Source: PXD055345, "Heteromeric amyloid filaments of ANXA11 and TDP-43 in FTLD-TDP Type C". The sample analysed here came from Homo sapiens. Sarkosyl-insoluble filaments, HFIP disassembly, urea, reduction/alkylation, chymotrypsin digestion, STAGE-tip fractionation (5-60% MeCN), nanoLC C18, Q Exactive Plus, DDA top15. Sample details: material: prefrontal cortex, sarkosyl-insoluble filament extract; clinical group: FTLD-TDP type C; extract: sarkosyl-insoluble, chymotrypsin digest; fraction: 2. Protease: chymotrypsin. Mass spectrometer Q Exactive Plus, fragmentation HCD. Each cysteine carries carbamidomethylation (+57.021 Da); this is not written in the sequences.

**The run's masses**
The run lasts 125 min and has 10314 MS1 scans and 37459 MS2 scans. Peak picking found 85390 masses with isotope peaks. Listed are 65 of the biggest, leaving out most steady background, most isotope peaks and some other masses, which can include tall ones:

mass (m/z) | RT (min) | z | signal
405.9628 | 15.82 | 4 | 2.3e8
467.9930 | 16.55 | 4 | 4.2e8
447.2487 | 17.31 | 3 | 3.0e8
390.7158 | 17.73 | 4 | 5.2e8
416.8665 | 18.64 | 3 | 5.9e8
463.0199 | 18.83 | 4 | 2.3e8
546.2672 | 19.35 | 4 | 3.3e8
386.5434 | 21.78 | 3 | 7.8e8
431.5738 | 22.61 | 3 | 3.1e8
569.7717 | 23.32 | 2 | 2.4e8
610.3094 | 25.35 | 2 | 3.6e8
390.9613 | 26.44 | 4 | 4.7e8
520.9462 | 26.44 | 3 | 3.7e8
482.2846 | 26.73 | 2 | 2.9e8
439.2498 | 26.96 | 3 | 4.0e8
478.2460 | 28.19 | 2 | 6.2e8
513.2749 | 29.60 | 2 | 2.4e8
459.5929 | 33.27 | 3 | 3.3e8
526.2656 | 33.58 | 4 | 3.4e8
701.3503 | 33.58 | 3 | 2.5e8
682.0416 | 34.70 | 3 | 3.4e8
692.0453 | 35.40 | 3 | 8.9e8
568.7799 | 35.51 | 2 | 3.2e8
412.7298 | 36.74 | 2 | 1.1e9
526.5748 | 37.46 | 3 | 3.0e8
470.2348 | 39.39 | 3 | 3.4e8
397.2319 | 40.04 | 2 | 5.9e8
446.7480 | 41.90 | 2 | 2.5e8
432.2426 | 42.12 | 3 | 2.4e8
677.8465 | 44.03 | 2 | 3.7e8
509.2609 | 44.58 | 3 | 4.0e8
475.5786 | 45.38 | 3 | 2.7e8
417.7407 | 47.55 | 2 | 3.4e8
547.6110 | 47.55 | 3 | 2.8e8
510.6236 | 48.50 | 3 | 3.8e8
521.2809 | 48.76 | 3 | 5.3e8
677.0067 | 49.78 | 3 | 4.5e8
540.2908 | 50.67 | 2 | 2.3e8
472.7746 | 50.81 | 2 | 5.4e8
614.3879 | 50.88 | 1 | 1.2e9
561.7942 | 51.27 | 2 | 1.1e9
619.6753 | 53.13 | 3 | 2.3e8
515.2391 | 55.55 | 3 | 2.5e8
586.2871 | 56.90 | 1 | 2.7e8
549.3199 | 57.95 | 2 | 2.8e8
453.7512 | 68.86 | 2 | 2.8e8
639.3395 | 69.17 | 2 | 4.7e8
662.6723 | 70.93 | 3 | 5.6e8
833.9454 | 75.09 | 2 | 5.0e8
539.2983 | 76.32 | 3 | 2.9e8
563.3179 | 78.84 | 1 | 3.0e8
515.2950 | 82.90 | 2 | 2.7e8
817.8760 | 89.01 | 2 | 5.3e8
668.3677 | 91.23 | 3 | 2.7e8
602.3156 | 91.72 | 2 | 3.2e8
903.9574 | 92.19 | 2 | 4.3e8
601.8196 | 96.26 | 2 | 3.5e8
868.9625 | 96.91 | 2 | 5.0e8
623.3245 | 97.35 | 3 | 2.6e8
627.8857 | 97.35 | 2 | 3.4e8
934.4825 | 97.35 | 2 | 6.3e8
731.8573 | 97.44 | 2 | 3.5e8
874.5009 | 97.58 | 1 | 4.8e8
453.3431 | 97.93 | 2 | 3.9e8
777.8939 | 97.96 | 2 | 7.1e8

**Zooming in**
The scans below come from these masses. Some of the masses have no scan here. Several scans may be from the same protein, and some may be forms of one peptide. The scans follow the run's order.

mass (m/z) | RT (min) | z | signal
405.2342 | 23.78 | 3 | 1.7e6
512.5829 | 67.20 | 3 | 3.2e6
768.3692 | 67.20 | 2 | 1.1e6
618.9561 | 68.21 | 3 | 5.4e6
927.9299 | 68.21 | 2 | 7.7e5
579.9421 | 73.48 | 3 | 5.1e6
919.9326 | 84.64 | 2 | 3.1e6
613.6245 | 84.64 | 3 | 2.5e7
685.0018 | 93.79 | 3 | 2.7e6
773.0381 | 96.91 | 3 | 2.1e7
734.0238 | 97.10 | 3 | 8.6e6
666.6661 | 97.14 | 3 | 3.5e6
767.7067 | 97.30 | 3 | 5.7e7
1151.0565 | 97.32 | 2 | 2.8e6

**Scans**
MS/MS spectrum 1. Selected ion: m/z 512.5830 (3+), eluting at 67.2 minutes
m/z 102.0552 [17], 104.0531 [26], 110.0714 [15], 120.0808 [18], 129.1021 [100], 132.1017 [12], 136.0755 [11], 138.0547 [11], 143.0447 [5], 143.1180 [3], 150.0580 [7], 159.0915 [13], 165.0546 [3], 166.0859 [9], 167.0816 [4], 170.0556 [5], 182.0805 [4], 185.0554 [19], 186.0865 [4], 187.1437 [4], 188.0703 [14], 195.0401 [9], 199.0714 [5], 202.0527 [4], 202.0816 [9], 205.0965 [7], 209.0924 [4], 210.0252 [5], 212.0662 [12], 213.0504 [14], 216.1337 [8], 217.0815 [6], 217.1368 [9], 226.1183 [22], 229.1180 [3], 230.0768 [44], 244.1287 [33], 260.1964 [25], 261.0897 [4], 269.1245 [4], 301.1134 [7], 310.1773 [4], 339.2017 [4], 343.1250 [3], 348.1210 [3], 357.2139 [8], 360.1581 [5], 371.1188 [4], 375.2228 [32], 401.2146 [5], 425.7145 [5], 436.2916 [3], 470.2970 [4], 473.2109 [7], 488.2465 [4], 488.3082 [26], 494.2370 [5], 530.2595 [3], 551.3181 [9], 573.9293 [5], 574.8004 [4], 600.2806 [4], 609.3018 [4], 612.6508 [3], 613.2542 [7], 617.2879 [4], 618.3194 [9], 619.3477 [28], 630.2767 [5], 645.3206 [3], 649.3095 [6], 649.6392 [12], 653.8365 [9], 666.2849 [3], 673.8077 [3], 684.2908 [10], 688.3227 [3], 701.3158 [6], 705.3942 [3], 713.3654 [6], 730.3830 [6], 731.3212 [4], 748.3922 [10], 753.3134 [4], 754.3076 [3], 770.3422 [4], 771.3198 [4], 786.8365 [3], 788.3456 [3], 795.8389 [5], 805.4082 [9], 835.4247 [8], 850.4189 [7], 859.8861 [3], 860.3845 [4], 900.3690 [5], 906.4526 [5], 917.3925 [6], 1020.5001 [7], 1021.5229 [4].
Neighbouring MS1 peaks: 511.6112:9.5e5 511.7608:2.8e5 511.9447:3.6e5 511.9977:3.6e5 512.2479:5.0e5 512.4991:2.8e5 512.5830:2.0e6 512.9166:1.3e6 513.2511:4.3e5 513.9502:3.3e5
Ranked matches:
1. DNASKNASEMIDKL	99%
From: ATP synthase F(1) complex subunit gamma, mitochondrial (ATP5F1C, P36542)
Ions assigned:
132.10: y1
260.20: y2
375.22: y3
488.31: y4
619.35: y5
310.18: y5++
748.39: y6
835.42: y7
906.45: y8
1020.50: y9
574.80: y10++
618.32: y11++
653.84: y12++
230.08: b2
301.11: b3
630.28: b6
701.32: b7
788.35: b8
917.39: b9
357.21: y3-H2O
470.30: y4-H2O
730.38: y6-H2O
645.32: y12-NH3++
212.07: b2-H2O
213.05: b2-NH3
371.12: b4-NH3
613.25: b6-NH3
684.29: b7-NH3
770.34: b8-H2O
771.32: b8-NH3
900.37: b9-NH3
202.08: a2
186.09: internal NA
199.07: internal SE-H2O
216.13: internal SK
217.08: internal SE
229.12: internal ID
244.13: internal DK
261.09: internal EM
348.12: internal SEM
360.16: internal MID
401.21: internal NASK
102.06: imm(E)
104.05: imm(M)

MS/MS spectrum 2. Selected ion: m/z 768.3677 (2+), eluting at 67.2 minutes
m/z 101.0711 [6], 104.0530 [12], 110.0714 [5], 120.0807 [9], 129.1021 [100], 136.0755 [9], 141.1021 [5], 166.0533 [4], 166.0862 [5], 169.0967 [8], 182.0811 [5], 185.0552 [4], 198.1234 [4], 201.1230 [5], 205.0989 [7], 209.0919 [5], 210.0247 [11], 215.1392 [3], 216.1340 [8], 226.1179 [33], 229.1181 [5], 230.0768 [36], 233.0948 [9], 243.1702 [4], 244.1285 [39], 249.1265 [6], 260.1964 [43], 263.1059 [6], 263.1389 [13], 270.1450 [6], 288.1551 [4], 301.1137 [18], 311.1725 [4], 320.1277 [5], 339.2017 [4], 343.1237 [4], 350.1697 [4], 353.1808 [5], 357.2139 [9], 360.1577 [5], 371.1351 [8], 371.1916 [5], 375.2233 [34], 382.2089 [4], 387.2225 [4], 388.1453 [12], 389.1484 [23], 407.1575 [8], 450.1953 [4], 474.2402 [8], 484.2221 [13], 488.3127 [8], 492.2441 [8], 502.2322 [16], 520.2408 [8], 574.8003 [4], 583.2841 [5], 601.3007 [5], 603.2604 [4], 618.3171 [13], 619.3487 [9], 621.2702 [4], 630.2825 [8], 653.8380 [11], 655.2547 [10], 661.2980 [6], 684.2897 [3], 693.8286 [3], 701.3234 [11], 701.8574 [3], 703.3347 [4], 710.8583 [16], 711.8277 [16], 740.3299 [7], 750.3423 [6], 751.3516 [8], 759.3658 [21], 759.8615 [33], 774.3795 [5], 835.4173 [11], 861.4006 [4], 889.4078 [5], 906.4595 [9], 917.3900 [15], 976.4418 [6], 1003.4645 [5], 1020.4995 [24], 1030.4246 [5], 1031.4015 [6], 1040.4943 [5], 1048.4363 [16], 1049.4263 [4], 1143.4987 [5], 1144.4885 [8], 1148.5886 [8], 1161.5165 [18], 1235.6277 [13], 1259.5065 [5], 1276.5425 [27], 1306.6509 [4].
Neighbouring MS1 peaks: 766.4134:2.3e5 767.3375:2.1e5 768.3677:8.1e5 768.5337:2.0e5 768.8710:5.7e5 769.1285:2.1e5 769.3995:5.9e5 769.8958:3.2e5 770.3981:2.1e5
The same neutral mass as scan 1, in a different charge state and at about the same time. Shared peaks include scan 1's y4, y5, y7, y8, y9, y10++, y11++ and y12++.
Ranked matches:
1. DNASKNASEMIDKL	99%
From: ATP synthase F(1) complex subunit gamma, mitochondrial (ATP5F1C, P36542)
Ions assigned:
260.20: y2
375.22: y3
488.31: y4
619.35: y5
835.42: y7
906.46: y8
1020.50: y9
1148.59: y10
574.80: y10++
1235.63: y11
618.32: y11++
1306.65: y12
653.84: y12++
710.86: y13++
230.08: b2
301.11: b3
388.15: b4
630.28: b6
701.32: b7
917.39: b9
1048.44: b10
1161.52: b11
1276.54: b12
243.17: y2-NH3
357.21: y3-H2O
1003.46: y9-NH3
701.86: y13-H2O++
684.29: b7-NH3
450.20: b9-H2O++
1030.42: b10-H2O
1031.40: b10-NH3
1143.50: b11-H2O
1144.49: b11-NH3
1259.51: b12-NH3
759.37: precursor-H2O++
759.86: precursor-NH3++
198.12: internal SK-H2O
201.12: internal ID-CO
216.13: internal SK
229.12: internal ID
244.13: internal DK
360.16: internal MID
104.05: imm(M)

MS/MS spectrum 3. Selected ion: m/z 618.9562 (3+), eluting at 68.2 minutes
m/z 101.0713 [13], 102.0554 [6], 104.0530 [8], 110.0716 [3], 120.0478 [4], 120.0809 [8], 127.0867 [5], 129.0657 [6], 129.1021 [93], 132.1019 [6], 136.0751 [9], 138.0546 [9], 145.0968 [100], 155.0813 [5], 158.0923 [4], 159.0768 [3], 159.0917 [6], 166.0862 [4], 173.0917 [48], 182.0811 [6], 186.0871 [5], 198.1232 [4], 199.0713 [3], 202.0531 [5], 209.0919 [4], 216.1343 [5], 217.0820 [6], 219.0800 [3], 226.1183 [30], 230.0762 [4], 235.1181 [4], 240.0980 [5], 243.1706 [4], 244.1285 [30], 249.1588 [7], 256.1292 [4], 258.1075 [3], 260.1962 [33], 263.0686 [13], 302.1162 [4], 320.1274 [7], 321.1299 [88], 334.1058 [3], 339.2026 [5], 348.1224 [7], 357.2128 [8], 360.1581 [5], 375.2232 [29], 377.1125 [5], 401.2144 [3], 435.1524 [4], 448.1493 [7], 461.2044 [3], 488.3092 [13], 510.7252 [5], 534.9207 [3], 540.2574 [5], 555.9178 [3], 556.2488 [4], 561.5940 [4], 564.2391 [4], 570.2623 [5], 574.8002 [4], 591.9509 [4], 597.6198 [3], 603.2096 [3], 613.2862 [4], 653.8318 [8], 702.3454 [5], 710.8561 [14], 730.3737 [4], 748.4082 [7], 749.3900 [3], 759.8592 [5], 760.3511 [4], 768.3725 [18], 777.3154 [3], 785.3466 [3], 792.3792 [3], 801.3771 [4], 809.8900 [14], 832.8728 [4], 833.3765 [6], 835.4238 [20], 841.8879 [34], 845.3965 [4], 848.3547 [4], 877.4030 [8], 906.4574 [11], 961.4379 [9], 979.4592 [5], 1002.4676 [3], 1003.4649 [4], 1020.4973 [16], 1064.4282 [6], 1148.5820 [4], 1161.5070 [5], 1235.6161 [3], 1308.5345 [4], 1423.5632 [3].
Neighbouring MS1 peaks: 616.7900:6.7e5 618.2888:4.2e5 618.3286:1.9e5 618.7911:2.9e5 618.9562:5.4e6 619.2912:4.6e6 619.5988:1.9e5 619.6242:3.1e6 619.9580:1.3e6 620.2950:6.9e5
Against scan 1, the neutral mass is about 319.12 Da heavier. Shared peaks include that scan's y2, y3, y4, y7, y8, y9, y10++ and y12++.
Ranked matches:
1. TAM(ox)DNASKNASEMIDKL	99%
From: ATP synthase F(1) complex subunit gamma, mitochondrial (ATP5F1C, P36542)
Ions assigned:
132.10: y1
260.20: y2
375.22: y3
488.31: y4
835.42: y7
906.46: y8
1020.50: y9
1148.58: y10
574.80: y10++
1235.62: y11
653.83: y12++
710.86: y13++
768.37: y14++
841.89: y15++
561.59: y15+++
877.40: y16++
173.09: b2
320.13: b3
435.15: b4
510.73: b10++
243.17: y2-NH3
357.21: y3-H2O
730.37: y6-H2O
1003.46: y9-NH3
702.35: y13-NH3++
759.86: y14-NH3++
809.89: y15-CH4SO++
832.87: y15-H2O++
833.38: y15-NH3++
155.08: b2-H2O
256.13: b3-CH4SO
302.12: b3-H2O
603.21: b6-NH3
145.10: a2
597.62: precursor-CH4SO+++
613.29: precursor-NH3+++
158.09: internal NA-CO
159.08: internal AS
186.09: internal NA
198.12: internal SK-H2O
199.07: internal SE-H2O
216.13: internal SK
217.08: internal SE
219.08: internal AM(ox)
230.08: internal DN
244.13: internal DK
263.07: internal M(ox)D
334.11: internal AM(ox)D
348.12: internal SEM
360.16: internal MID
377.11: internal M(ox)DN
401.21: internal NASK
448.15: internal AM(ox)DN
461.20: internal SEMI
102.06: imm(E)
104.05: imm(M)

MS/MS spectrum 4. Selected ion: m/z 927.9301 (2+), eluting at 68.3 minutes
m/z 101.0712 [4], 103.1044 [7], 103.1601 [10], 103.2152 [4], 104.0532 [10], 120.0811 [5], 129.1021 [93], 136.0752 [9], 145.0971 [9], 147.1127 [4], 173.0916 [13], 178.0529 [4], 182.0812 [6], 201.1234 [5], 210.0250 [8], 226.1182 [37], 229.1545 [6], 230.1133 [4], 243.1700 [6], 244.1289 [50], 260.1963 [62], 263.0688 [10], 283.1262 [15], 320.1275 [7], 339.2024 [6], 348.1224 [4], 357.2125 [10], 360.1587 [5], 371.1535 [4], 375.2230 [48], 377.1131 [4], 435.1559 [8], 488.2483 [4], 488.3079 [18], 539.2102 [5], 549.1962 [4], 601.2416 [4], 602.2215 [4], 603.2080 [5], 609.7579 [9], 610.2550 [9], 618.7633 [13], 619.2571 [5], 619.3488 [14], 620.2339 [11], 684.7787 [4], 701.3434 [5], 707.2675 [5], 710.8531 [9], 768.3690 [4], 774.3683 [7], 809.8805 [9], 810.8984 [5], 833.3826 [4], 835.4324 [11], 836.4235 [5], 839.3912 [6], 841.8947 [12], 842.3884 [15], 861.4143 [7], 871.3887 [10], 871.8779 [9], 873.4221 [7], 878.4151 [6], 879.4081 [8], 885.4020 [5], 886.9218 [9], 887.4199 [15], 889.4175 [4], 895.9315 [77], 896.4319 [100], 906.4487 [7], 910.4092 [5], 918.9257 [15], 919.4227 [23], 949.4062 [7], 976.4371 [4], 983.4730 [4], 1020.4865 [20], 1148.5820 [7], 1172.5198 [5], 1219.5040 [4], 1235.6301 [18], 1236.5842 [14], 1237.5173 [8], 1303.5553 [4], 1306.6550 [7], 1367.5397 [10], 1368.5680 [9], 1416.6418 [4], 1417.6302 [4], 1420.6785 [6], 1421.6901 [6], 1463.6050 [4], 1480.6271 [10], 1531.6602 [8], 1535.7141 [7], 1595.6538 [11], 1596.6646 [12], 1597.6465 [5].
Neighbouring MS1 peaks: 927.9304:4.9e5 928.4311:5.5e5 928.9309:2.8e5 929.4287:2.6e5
The same neutral mass as scan 3, in a different charge state and at about the same time. The peaks in common include that scan's y7, y8, y9, y10, y11, y13++, y14++ and y15++.
Ranked matches:
1. TAM(ox)DNASKNASEMIDKL	99%
From: ATP synthase F(1) complex subunit gamma, mitochondrial (ATP5F1C, P36542)
Ions assigned:
260.20: y2
375.22: y3
488.31: y4
619.35: y5
835.43: y7
906.45: y8
1020.49: y9
1148.58: y10
1235.63: y11
1306.66: y12
710.85: y13++
1535.71: y14
768.37: y14++
841.89: y15++
173.09: b2
320.13: b3
435.16: b4
549.20: b5
620.23: b6
707.27: b7
949.41: b9
618.76: b12++
1367.54: b13
1480.63: b14
1595.65: b15
243.17: y2-NH3
357.21: y3-H2O
889.42: y8-NH3
833.38: y15-NH3++
371.15: b4-CH4SO
602.22: b6-H2O
603.21: b6-NH3
885.40: b9-CH4SO
1172.52: b12-CH4SO
1219.50: b12-NH3
609.76: b12-H2O++
610.26: b12-NH3++
1303.56: b13-CH4SO
1416.64: b14-CH4SO
1463.61: b14-NH3
1531.66: b15-CH4SO
145.10: a2
895.93: precursor-CH4SO++
918.93: precursor-H2O++
919.42: precursor-NH3++
348.12: internal SEM
360.16: internal MID
377.11: internal M(ox)DN
104.05: imm(M)
896.43: precursor-CH4SO++ M+1
1596.66: b15 M+1

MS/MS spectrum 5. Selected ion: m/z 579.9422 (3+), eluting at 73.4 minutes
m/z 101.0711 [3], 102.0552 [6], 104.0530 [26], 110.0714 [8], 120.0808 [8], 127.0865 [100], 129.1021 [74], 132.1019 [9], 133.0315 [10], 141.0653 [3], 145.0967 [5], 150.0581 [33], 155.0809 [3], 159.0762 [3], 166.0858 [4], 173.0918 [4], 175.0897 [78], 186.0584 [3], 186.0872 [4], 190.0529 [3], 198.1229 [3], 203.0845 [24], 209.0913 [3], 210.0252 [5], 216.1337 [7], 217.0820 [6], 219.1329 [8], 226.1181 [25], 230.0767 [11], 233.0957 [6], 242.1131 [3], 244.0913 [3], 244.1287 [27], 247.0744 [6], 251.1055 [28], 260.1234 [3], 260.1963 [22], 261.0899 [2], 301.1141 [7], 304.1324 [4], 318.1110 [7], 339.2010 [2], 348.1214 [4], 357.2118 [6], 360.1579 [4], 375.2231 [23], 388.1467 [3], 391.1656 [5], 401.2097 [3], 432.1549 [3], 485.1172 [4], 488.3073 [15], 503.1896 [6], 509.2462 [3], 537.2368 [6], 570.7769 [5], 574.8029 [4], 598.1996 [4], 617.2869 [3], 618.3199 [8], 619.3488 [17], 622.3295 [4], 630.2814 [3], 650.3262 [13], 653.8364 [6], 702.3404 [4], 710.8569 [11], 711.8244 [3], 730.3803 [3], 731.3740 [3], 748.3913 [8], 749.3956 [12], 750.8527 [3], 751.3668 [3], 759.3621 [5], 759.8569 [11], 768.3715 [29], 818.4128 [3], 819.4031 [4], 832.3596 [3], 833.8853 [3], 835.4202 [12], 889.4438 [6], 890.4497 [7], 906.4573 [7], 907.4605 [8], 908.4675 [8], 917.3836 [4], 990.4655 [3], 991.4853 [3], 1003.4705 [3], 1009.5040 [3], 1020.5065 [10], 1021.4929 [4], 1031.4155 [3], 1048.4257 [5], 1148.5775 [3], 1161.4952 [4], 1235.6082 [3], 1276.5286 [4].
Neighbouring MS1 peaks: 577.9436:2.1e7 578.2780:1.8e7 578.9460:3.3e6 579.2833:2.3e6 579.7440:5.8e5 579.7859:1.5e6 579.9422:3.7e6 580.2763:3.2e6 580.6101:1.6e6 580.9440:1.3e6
Against scan 1, the neutral mass is about 202.08 Da heavier. The peaks in common include that scan's y5, y6, y7, y8, y9, y10++, y11++ and y12++. Moved by the same mass: scan 1's b2 to 432.15 (b4 here), b3 to 503.19 (b5 here), b6 to 832.36 (b8 here).
Ranked matches:
1. AMDNASKNASEMIDKL	99%
From: ATP synthase F(1) complex subunit gamma, mitochondrial (ATP5F1C, P36542)
Ions assigned:
132.10: y1
260.20: y2
375.22: y3
488.31: y4
619.35: y5
748.39: y6
835.42: y7
906.46: y8
1020.51: y9
574.80: y10++
618.32: y11++
653.84: y12++
710.86: y13++
768.37: y14++
833.89: y15++
203.08: b2
318.11: b3
432.15: b4
503.19: b5
832.36: b8
357.21: y3-H2O
730.38: y6-H2O
1003.47: y9-NH3
702.34: y13-NH3++
759.36: y14-H2O++
759.86: y14-NH3++
175.09: a2
301.11: internal DNA
348.12: internal SEM
360.16: internal MID
388.15: internal DNAS
102.06: imm(E)
104.05: imm(M)
907.46: y8 M+1
908.47: y8 M+2

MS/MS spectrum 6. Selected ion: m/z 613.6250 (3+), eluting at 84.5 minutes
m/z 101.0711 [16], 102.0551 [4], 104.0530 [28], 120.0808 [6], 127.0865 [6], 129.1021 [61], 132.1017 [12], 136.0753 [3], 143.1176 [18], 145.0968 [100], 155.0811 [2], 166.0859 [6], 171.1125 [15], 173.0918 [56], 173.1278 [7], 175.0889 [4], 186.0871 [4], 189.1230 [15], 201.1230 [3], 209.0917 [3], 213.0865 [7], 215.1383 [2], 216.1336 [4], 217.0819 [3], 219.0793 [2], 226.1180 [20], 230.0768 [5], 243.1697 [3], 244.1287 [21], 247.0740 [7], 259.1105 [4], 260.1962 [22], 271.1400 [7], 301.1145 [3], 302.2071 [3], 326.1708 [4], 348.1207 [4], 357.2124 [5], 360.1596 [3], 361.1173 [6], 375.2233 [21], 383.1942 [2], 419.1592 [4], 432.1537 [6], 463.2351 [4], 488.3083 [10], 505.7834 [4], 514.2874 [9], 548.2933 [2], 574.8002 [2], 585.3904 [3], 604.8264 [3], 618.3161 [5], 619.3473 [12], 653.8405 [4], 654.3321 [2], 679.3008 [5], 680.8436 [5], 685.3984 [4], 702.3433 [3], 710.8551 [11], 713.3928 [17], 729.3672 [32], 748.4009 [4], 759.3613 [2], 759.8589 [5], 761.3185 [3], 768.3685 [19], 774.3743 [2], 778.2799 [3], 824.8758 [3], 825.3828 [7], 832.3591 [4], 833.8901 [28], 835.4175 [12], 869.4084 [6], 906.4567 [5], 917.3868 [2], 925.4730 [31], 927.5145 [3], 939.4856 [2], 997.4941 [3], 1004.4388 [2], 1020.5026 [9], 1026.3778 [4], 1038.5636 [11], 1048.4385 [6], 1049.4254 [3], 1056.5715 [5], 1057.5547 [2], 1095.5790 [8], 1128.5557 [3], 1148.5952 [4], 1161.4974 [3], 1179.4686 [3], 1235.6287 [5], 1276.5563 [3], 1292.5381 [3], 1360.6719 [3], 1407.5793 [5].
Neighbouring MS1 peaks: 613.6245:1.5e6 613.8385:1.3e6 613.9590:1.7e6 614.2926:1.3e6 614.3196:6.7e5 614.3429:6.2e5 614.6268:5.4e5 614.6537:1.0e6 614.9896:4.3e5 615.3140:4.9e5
Relative to scan 4, this peptide measures about 15.99 Da lighter. Recurring here: scan 4's y5, y7, y8, y9, y10, y11, y13++ and y14++. Shifted by that mass, divided by the ion's charge: that scan's b4 to 419.16, y15++ to 833.89.
Ranked matches:
1. TAMDNASKNASEMIDKL	99%
From: ATP synthase F(1) complex subunit gamma, mitochondrial (ATP5F1C, P36542)
Ions assigned:
132.10: y1
260.20: y2
375.22: y3
488.31: y4
619.35: y5
835.42: y7
906.46: y8
1020.50: y9
1148.60: y10
574.80: y10++
1235.63: y11
618.32: y11++
653.84: y12++
710.86: y13++
768.37: y14++
833.89: y15++
869.41: y16++
173.09: b2
419.16: b4
1004.44: b10
243.17: y2-NH3
357.21: y3-H2O
702.34: y13-NH3++
759.36: y14-H2O++
759.86: y14-NH3++
824.88: y15-H2O++
825.38: y15-NH3++
155.08: b2-H2O
145.10: a2
186.09: internal NA
216.13: internal SK
217.08: internal SE
219.08: internal MD-CO
230.08: internal DN
244.13: internal DK
247.07: internal MD
301.11: internal DNA
348.12: internal SEM
360.16: internal MID
361.12: internal MDN
432.15: internal AMDN
102.06: imm(E)
104.05: imm(M)

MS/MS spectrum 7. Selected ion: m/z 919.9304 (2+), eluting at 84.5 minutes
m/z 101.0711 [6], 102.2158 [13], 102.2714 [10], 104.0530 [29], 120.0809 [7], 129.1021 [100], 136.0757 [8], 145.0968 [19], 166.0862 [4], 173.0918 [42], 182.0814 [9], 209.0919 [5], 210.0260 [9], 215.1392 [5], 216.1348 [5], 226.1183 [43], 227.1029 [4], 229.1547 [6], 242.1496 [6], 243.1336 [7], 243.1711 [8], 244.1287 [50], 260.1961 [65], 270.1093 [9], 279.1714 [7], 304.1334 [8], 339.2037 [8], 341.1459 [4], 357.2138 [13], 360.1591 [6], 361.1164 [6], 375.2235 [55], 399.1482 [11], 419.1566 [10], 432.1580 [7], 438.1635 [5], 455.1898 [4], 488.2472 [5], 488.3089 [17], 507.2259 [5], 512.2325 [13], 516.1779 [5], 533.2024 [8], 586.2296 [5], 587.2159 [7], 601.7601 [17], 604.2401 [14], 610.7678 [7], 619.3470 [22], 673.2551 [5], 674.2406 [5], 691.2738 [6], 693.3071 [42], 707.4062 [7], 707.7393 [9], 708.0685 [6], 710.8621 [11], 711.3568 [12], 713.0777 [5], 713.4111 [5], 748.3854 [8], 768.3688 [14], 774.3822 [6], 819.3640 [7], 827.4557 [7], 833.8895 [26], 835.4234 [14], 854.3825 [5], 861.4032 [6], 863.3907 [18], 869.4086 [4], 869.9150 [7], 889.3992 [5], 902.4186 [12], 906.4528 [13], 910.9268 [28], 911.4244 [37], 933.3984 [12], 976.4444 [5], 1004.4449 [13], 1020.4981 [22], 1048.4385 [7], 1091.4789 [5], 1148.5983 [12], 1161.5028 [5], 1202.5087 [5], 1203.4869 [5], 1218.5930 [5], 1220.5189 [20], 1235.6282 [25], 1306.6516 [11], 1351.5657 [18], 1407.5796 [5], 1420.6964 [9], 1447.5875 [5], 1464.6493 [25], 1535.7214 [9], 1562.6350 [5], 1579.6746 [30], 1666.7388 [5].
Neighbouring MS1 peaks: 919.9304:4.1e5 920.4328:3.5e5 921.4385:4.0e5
The same neutral mass as scan 6, at another charge and at about the same time. Shared peaks include scan 6's y8, y9, y10, y11, y13++, y14++, y15++ and y16++.
Ranked matches:
1. TAMDNASKNASEMIDKL	99%
From: ATP synthase F(1) complex subunit gamma, mitochondrial (ATP5F1C, P36542)
Ions assigned:
260.20: y2
375.22: y3
488.31: y4
619.35: y5
748.39: y6
835.42: y7
906.45: y8
1020.50: y9
1148.60: y10
1235.63: y11
1306.65: y12
1420.70: y13
710.86: y13++
1535.72: y14
768.37: y14++
833.89: y15++
869.41: y16++
173.09: b2
304.13: b3
419.16: b4
533.20: b5
604.24: b6
691.27: b7
819.36: b8
933.40: b9
1004.44: b10
1091.48: b11
1220.52: b12
610.77: b12++
1351.57: b13
1464.65: b14
1579.67: b15
854.38: b16++
243.17: y2-NH3
357.21: y3-H2O
1218.59: y11-NH3
516.18: b5-NH3
586.23: b6-H2O
587.22: b6-NH3
673.26: b7-H2O
674.24: b7-NH3
1202.51: b12-H2O
1203.49: b12-NH3
601.76: b12-H2O++
1562.64: b15-NH3
145.10: a2
976.44: a10
910.93: precursor-H2O++
911.42: precursor-NH3++
216.13: internal SK
244.13: internal DK
360.16: internal MID
361.12: internal MDN
104.05: imm(M)
869.92: y16++ M+1

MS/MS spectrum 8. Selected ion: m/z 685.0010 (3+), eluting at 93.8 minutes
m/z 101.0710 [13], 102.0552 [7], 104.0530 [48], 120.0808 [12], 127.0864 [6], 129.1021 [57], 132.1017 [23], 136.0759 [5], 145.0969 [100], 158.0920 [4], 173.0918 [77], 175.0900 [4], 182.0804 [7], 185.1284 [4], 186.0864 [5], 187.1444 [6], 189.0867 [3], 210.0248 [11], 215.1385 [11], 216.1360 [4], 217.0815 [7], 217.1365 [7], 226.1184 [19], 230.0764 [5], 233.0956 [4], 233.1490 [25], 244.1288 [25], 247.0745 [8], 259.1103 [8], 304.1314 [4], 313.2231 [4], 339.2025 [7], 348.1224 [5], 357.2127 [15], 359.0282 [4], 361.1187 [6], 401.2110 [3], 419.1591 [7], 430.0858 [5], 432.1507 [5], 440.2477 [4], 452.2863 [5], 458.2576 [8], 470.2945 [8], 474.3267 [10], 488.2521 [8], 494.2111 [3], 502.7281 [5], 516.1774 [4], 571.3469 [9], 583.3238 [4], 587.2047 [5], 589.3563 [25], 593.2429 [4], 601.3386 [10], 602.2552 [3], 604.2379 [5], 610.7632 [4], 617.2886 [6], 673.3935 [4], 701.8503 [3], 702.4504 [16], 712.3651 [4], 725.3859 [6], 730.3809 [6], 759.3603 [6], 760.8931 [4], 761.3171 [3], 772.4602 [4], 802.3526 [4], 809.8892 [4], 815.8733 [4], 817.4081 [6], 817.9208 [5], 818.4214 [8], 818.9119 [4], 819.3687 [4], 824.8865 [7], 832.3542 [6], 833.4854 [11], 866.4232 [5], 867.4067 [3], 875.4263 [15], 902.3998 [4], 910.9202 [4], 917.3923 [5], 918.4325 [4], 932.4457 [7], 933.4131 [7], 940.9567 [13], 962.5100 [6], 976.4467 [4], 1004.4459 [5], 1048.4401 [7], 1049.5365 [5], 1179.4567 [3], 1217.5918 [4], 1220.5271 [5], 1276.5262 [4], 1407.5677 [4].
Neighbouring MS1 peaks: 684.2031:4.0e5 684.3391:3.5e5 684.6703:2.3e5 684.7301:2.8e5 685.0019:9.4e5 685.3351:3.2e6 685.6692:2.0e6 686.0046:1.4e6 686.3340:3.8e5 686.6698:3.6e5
Compared with scan 6, the neutral mass is about 214.13 Da heavier. Shared peaks include scan 6's b2, b4, b10 and y1. Shifted by that mass: that scan's y2 to 474.33 (y4 here), y3 to 589.36 (y5 here), y4 to 702.45 (y6 here), y5 to 833.49 (y7 here), y7 to 1049.54 (y9 here).
Ranked matches:
1. TAMDNASKNASEMIDKLTL	99%
From: ATP synthase F(1) complex subunit gamma, mitochondrial (ATP5F1C, P36542)
Ions assigned:
132.10: y1
233.15: y2
474.33: y4
589.36: y5
702.45: y6
833.49: y7
962.51: y8
1049.54: y9
725.39: y13++
760.89: y14++
817.92: y15++
875.43: y16++
940.96: y17++
173.09: b2
304.13: b3
419.16: b4
604.24: b6
819.37: b8
933.41: b9
1004.45: b10
502.73: b10++
1220.53: b12
610.76: b12++
910.92: b17++
215.14: y2-H2O
571.35: y5-H2O
1217.59: y11-NH3
866.42: y16-H2O++
932.45: y17-NH3++
516.18: b5-NH3
587.20: b6-NH3
802.35: b8-NH3
494.21: b10-NH3++
602.26: b12-NH3++
902.40: b17-NH3++
145.10: a2
976.45: a10
158.09: internal NA-CO
186.09: internal NA
189.09: internal SE-CO
216.14: internal SK
217.08: internal SE
230.08: internal DN
244.13: internal DK
247.07: internal MD
348.12: internal SEM
357.21: internal IDK
361.12: internal MDN
401.21: internal NASK
432.15: internal AMDN
458.26: internal DKLT
470.29: internal IDKL
488.25: internal MIDK
102.06: imm(E)
104.05: imm(M)
818.42: y15++ M+1

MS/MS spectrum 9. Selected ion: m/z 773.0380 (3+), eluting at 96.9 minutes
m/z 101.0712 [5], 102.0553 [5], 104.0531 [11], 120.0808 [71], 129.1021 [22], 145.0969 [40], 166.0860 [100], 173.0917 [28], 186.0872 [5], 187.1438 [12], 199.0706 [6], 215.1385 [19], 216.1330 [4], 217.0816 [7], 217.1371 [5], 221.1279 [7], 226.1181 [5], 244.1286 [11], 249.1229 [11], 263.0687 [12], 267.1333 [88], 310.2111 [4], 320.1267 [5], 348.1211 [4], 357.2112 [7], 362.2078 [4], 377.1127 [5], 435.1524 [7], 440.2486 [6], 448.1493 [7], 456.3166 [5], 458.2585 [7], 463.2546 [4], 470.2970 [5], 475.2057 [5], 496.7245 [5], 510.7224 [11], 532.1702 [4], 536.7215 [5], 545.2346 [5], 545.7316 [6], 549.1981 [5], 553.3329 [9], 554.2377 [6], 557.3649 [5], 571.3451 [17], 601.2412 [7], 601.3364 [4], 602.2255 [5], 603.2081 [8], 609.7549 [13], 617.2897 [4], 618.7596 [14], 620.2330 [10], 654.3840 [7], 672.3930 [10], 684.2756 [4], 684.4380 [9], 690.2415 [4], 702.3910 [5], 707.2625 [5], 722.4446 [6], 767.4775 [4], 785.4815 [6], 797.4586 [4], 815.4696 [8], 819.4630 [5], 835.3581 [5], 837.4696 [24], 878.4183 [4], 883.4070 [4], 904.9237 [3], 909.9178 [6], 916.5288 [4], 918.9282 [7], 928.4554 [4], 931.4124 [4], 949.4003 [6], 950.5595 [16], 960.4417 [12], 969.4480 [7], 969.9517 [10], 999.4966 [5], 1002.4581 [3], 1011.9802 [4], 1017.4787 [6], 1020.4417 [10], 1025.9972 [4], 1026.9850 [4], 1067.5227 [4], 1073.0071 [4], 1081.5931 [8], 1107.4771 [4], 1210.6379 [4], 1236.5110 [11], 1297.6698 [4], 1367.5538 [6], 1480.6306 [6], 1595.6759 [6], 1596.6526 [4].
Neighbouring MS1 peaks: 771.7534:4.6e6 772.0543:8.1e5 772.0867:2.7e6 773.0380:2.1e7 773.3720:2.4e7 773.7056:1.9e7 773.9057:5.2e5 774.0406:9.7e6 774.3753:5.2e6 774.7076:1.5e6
Against scan 3, this peptide measures about 462.25 Da heavier. Recurring here: scan 3's b2, b3, b4 and b10++. Shifted by that mass, divided by the ion's charge: that scan's y2 to 722.44 (y6 here), y3 to 837.47 (y7 here), y4 to 950.56 (y8 here), y7 to 1297.67 (y11 here), y14++ to 999.50 (y18++ here).
Ranked matches:
1. TAM(ox)DNASKNASEMIDKLTLTF	99%
From: ATP synthase F(1) complex subunit gamma, mitochondrial (ATP5F1C, P36542)
Ions assigned:
166.09: y1
267.13: y2
722.44: y6
837.47: y7
950.56: y8
1081.59: y9
1210.64: y10
1297.67: y11
999.50: y18++
1073.01: y19++
173.09: b2
320.13: b3
435.15: b4
549.20: b5
620.23: b6
707.26: b7
835.36: b8
949.40: b9
475.21: b9++
1020.44: b10
510.72: b10++
1107.48: b11
554.24: b11++
1236.51: b12
618.76: b12++
1367.55: b13
684.28: b13++
1480.63: b14
1595.68: b15
918.93: b17++
969.45: b18++
1026.00: b19++
249.12: y2-H2O
362.21: y3-H2O
463.25: y4-H2O
819.46: y7-H2O
532.17: b5-NH3
602.23: b6-H2O
603.21: b6-NH3
690.24: b7-NH3
545.23: b11-H2O++
545.73: b11-NH3++
609.75: b12-H2O++
909.92: b17-H2O++
960.44: b18-H2O++
1017.48: b19-NH3++
1067.52: b20-H2O++
145.10: a2
186.09: internal NA
187.14: internal LT-CO
199.07: internal SE-H2O
215.14: internal LT
216.13: internal SK
217.08: internal SE
244.13: internal DK
263.07: internal M(ox)D
348.12: internal SEM
357.21: internal IDK
377.11: internal M(ox)DN
448.15: internal AM(ox)DN
456.32: internal KLTL
458.26: internal DKLT
470.30: internal IDKL
102.06: imm(E)
104.05: imm(M)
120.08: imm(F)
969.95: b18++ M+1

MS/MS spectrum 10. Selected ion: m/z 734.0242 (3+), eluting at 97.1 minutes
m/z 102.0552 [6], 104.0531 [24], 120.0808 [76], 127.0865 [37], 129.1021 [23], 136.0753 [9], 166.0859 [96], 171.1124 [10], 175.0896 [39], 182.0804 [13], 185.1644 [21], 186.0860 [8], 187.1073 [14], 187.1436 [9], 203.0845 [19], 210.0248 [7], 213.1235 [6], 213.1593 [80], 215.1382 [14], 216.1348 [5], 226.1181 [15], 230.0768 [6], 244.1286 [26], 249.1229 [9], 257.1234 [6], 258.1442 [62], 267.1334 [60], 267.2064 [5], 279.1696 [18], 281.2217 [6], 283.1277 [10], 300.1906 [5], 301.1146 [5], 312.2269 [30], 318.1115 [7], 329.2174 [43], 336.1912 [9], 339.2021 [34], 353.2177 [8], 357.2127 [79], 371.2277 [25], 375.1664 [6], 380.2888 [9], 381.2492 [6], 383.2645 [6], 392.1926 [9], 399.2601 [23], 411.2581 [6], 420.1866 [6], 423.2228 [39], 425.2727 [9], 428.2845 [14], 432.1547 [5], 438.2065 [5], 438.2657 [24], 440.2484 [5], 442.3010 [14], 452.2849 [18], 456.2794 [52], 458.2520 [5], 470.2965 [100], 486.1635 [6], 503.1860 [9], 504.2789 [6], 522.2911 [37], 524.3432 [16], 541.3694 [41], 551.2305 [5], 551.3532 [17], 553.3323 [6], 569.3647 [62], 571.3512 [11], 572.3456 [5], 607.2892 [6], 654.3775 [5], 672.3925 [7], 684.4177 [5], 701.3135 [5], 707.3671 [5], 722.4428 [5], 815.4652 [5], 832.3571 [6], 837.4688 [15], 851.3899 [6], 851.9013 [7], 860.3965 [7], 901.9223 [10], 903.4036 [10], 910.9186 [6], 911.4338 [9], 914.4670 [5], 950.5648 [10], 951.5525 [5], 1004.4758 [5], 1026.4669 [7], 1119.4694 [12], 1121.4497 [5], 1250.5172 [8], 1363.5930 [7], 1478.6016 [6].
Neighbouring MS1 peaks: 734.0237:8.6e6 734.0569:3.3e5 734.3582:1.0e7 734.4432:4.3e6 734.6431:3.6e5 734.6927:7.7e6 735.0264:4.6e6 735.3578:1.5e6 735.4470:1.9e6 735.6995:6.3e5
Relative to scan 5, this peptide measures about 462.25 Da heavier. Shared peaks include scan 5's b2, b3, b4, b5 and b8. Shifted by that mass: scan 5's y2 to 722.44 (y6 here), y3 to 837.47 (y7 here), y4 to 950.56 (y8 here).
Ranked matches:
1. AMDNASKNASEMIDKLTLTF	99%
From: ATP synthase F(1) complex subunit gamma, mitochondrial (ATP5F1C, P36542)
Ions assigned:
166.09: y1
267.13: y2
722.44: y6
837.47: y7
950.56: y8
203.08: b2
318.11: b3
432.15: b4
503.19: b5
832.36: b8
903.40: b9
1119.47: b11
1250.52: b12
1363.59: b13
1478.60: b14
860.40: b16++
910.92: b17++
249.12: y2-H2O
353.22: y6-NH3++
486.16: b5-NH3
551.23: b11-H2O++
851.39: b16-H2O++
851.90: b16-NH3++
901.92: b17-H2O++
175.09: a2
301.11: internal DNA
357.21: internal IDK
470.30: internal IDKL
102.06: imm(E)
104.05: imm(M)
120.08: imm(F)

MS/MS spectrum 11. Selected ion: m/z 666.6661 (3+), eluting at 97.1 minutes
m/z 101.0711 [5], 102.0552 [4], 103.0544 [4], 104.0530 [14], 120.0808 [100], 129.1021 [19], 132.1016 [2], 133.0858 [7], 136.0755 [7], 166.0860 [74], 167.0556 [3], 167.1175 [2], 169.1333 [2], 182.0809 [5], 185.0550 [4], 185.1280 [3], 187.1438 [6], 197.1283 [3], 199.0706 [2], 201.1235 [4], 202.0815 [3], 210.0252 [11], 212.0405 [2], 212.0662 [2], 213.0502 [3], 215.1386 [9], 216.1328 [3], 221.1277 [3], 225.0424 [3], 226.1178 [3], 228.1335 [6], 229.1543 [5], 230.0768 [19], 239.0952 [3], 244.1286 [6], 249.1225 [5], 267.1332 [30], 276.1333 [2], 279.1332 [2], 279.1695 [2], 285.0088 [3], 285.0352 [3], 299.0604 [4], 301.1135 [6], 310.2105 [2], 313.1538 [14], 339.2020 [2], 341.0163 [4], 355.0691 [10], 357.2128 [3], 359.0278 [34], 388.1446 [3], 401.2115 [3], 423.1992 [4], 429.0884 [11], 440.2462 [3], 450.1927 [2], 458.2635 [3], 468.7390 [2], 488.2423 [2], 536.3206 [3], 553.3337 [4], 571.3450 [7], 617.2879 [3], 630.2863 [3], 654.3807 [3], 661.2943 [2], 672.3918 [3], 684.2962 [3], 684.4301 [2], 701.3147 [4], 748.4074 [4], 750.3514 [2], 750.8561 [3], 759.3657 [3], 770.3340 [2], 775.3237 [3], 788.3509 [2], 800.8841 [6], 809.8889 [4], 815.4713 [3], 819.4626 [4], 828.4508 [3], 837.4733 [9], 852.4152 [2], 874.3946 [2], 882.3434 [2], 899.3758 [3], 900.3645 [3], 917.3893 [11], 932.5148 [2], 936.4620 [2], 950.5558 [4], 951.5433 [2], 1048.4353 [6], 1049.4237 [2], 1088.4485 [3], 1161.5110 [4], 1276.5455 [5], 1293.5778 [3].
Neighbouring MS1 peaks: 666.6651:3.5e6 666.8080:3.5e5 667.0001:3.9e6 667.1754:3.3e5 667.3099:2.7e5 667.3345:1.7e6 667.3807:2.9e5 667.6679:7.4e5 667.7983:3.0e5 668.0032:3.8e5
Relative to scan 10, the neutral mass is about 202.07 Da lighter. The peaks in common include that scan's y1, y2, y7 and y8. Shifted by that mass: scan 10's b4 to 230.08 (b2 here), b5 to 301.11 (b3 here), b8 to 630.29 (b6 here), b9 to 701.31 (b7 here), b11 to 917.39 (b9 here).
Ranked matches:
1. DNASKNASEMIDKLTLTF	99%
From: ATP synthase F(1) complex subunit gamma, mitochondrial (ATP5F1C, P36542)
Ions assigned:
166.09: y1
267.13: y2
837.47: y7
950.56: y8
230.08: b2
301.11: b3
388.14: b4
630.29: b6
701.31: b7
788.35: b8
917.39: b9
1048.44: b10
1161.51: b11
1276.55: b12
759.37: b14++
809.89: b15++
249.12: y2-H2O
819.46: y7-H2O
212.07: b2-H2O
213.05: b2-NH3
684.30: b7-NH3
770.33: b8-H2O
899.38: b9-H2O
900.36: b9-NH3
450.19: b9-H2O++
750.86: b14-NH3++
800.88: b15-H2O++
202.08: a2
187.14: internal LT-CO
197.13: internal LT-H2O
215.14: internal LT
216.13: internal SK
244.13: internal DK
357.21: internal IDK
401.21: internal NASK
458.26: internal DKLT
102.06: imm(E)
104.05: imm(M)
120.08: imm(F)

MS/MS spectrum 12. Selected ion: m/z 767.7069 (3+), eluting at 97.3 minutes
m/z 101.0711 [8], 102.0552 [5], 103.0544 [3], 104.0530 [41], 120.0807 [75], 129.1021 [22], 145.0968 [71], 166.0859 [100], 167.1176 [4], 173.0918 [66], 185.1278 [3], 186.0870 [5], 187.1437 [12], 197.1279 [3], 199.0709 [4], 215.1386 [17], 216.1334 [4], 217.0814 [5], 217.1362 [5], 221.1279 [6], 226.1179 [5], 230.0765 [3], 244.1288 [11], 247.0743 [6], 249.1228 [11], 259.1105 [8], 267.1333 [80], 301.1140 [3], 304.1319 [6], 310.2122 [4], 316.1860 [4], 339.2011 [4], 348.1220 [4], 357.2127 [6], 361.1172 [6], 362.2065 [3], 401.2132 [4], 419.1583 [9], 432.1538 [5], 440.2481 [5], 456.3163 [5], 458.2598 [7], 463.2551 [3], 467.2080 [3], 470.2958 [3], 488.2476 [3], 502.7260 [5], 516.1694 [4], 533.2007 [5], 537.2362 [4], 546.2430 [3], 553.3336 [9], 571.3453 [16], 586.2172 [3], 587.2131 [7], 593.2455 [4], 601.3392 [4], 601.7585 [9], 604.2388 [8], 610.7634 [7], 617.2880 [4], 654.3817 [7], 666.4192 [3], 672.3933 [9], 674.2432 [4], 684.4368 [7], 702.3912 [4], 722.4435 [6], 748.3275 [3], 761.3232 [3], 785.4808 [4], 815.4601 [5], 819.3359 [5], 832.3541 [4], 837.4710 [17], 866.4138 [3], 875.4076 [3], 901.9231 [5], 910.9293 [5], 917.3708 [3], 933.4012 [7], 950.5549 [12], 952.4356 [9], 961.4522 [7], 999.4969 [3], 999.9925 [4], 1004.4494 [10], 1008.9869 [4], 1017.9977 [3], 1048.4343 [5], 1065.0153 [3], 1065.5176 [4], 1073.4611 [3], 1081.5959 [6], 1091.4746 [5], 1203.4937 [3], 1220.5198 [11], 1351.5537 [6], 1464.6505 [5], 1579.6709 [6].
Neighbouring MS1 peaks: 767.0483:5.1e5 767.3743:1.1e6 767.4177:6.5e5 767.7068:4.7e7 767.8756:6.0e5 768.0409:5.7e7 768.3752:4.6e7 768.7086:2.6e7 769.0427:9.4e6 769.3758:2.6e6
Compared with scan 9, this peptide measures about 15.99 Da lighter. Recurring here: scan 9's b2, y1, y2, y6, y7, y8, y9 and y18++. Shifted by that mass: scan 9's b3 to 304.13, b4 to 419.16, b5 to 533.20, b6 to 604.24, b9 to 933.40.
Ranked matches:
1. TAMDNASKNASEMIDKLTLTF	99%
From: ATP synthase F(1) complex subunit gamma, mitochondrial (ATP5F1C, P36542)
Ions assigned:
166.09: y1
267.13: y2
722.44: y6
837.47: y7
950.55: y8
1081.60: y9
999.50: y18++
1065.02: y19++
173.09: b2
304.13: b3
419.16: b4
533.20: b5
604.24: b6
933.40: b9
467.21: b9++
1004.45: b10
502.73: b10++
1091.47: b11
546.24: b11++
1220.52: b12
610.76: b12++
1351.55: b13
1464.65: b14
1579.67: b15
910.93: b17++
961.45: b18++
1018.00: b19++
249.12: y2-H2O
362.21: y3-H2O
463.26: y4-H2O
587.21: b6-NH3
674.24: b7-NH3
1073.46: b11-H2O
537.24: b11-H2O++
1203.49: b12-NH3
601.76: b12-H2O++
901.92: b17-H2O++
1008.99: b19-H2O++
145.10: a2
186.09: internal NA
187.14: internal LT-CO
197.13: internal LT-H2O
199.07: internal SE-H2O
215.14: internal LT
216.13: internal SK
217.08: internal SE
230.08: internal DN
244.13: internal DK
247.07: internal MD
301.11: internal DNA
316.19: internal TLT
348.12: internal SEM
357.21: internal IDK
361.12: internal MDN
401.21: internal NASK
432.15: internal AMDN
456.32: internal KLTL
458.26: internal DKLT
470.30: internal IDKL
102.06: imm(E)
104.05: imm(M)
120.08: imm(F)
999.99: y18++ M+1
1065.52: y19++ M+1

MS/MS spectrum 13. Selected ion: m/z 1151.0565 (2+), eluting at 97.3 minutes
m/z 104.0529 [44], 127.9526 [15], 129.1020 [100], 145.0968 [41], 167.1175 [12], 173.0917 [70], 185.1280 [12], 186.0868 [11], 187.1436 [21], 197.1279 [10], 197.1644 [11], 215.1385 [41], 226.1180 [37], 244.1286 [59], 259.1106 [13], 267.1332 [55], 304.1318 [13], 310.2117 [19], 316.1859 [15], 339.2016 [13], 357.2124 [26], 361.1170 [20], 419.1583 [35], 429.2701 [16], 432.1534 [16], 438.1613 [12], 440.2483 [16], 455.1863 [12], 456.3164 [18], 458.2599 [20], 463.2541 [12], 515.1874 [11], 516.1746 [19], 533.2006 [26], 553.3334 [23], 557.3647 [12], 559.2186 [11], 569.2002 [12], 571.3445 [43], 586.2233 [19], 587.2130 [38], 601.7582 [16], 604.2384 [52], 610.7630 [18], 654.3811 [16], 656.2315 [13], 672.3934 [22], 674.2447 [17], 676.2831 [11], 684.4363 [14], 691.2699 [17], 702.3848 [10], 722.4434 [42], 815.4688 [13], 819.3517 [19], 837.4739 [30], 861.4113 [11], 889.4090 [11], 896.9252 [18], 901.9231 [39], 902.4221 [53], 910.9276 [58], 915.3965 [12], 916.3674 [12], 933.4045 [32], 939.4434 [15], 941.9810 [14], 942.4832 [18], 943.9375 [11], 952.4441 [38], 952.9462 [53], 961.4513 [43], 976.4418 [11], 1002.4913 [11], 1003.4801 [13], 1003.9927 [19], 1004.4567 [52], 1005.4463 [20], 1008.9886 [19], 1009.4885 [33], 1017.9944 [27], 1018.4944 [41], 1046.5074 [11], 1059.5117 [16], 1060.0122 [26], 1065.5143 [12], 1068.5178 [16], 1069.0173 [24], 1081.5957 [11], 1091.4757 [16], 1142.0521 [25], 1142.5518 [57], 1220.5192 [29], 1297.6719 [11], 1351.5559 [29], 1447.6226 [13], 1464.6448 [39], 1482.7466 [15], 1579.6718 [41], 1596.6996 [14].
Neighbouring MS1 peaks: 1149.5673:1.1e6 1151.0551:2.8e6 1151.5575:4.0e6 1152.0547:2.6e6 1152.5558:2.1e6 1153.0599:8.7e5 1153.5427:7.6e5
Same neutral mass as scan 12, at another charge and at about the same time. Recurring here: scan 12's b15, b17++, b18++, b19++, y2, y6, y7 and y9.
Ranked matches:
1. TAMDNASKNASEMIDKLTLTF	99%
From: ATP synthase F(1) complex subunit gamma, mitochondrial (ATP5F1C, P36542)
Ions assigned:
267.13: y2
722.44: y6
837.47: y7
1081.60: y9
1297.67: y11
1482.75: y13
941.98: y17++
173.09: b2
304.13: b3
419.16: b4
533.20: b5
604.24: b6
691.27: b7
933.40: b9
1091.48: b11
1220.52: b12
610.76: b12++
1351.56: b13
676.28: b13++
1464.64: b14
1579.67: b15
910.93: b17++
961.45: b18++
1017.99: b19++
1068.52: b20++
463.25: y4-H2O
515.19: b5-H2O
516.17: b5-NH3
586.22: b6-H2O
587.21: b6-NH3
674.24: b7-NH3
915.40: b9-H2O
601.76: b12-H2O++
1447.62: b14-NH3
901.92: b17-H2O++
902.42: b17-NH3++
952.44: b18-H2O++
952.95: b18-NH3++
1008.99: b19-H2O++
1009.49: b19-NH3++
1059.51: b20-H2O++
1060.01: b20-NH3++
145.10: a2
1142.05: precursor-H2O++
1142.55: precursor-NH3++
186.09: internal NA
187.14: internal LT-CO
197.13: internal LT-H2O
215.14: internal LT
244.13: internal DK
316.19: internal TLT
357.21: internal IDK
361.12: internal MDN
429.27: internal LTLT
432.15: internal AMDN
456.32: internal KLTL
458.26: internal DKLT
104.05: imm(M)
942.48: y17++ M+1
1018.49: b19++ M+1
1069.02: b20++ M+1

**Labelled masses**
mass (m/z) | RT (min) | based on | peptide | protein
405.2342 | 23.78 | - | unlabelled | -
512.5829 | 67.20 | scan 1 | DNASKNASEMIDKL | ATP5F1C
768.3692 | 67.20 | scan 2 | DNASKNASEMIDKL | ATP5F1C
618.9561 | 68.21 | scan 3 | TAM(ox)DNASKNASEMIDKL | ATP5F1C
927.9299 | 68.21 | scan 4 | TAM(ox)DNASKNASEMIDKL | ATP5F1C
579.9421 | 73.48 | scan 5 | AMDNASKNASEMIDKL | ATP5F1C
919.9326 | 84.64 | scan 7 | TAMDNASKNASEMIDKL | ATP5F1C
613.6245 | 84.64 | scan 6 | TAMDNASKNASEMIDKL | ATP5F1C
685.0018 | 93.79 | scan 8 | TAMDNASKNASEMIDKLTL | ATP5F1C
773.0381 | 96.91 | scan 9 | TAM(ox)DNASKNASEMIDKLTLTF | ATP5F1C
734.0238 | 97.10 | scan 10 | AMDNASKNASEMIDKLTLTF | ATP5F1C
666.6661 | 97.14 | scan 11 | DNASKNASEMIDKLTLTF | ATP5F1C
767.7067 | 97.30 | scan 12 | TAMDNASKNASEMIDKLTLTF | ATP5F1C
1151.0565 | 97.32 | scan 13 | TAMDNASKNASEMIDKLTLTF | ATP5F1C

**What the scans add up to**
- Scans 1, 2, 3, 4, 5, 6, 7, 8, 9, 10, 11, 12 and 13: 7 peptides of ATP synthase F(1) complex subunit gamma, mitochondrial (ATP5F1C, P36542). These scans cover residues 255-275 of its 298 residues.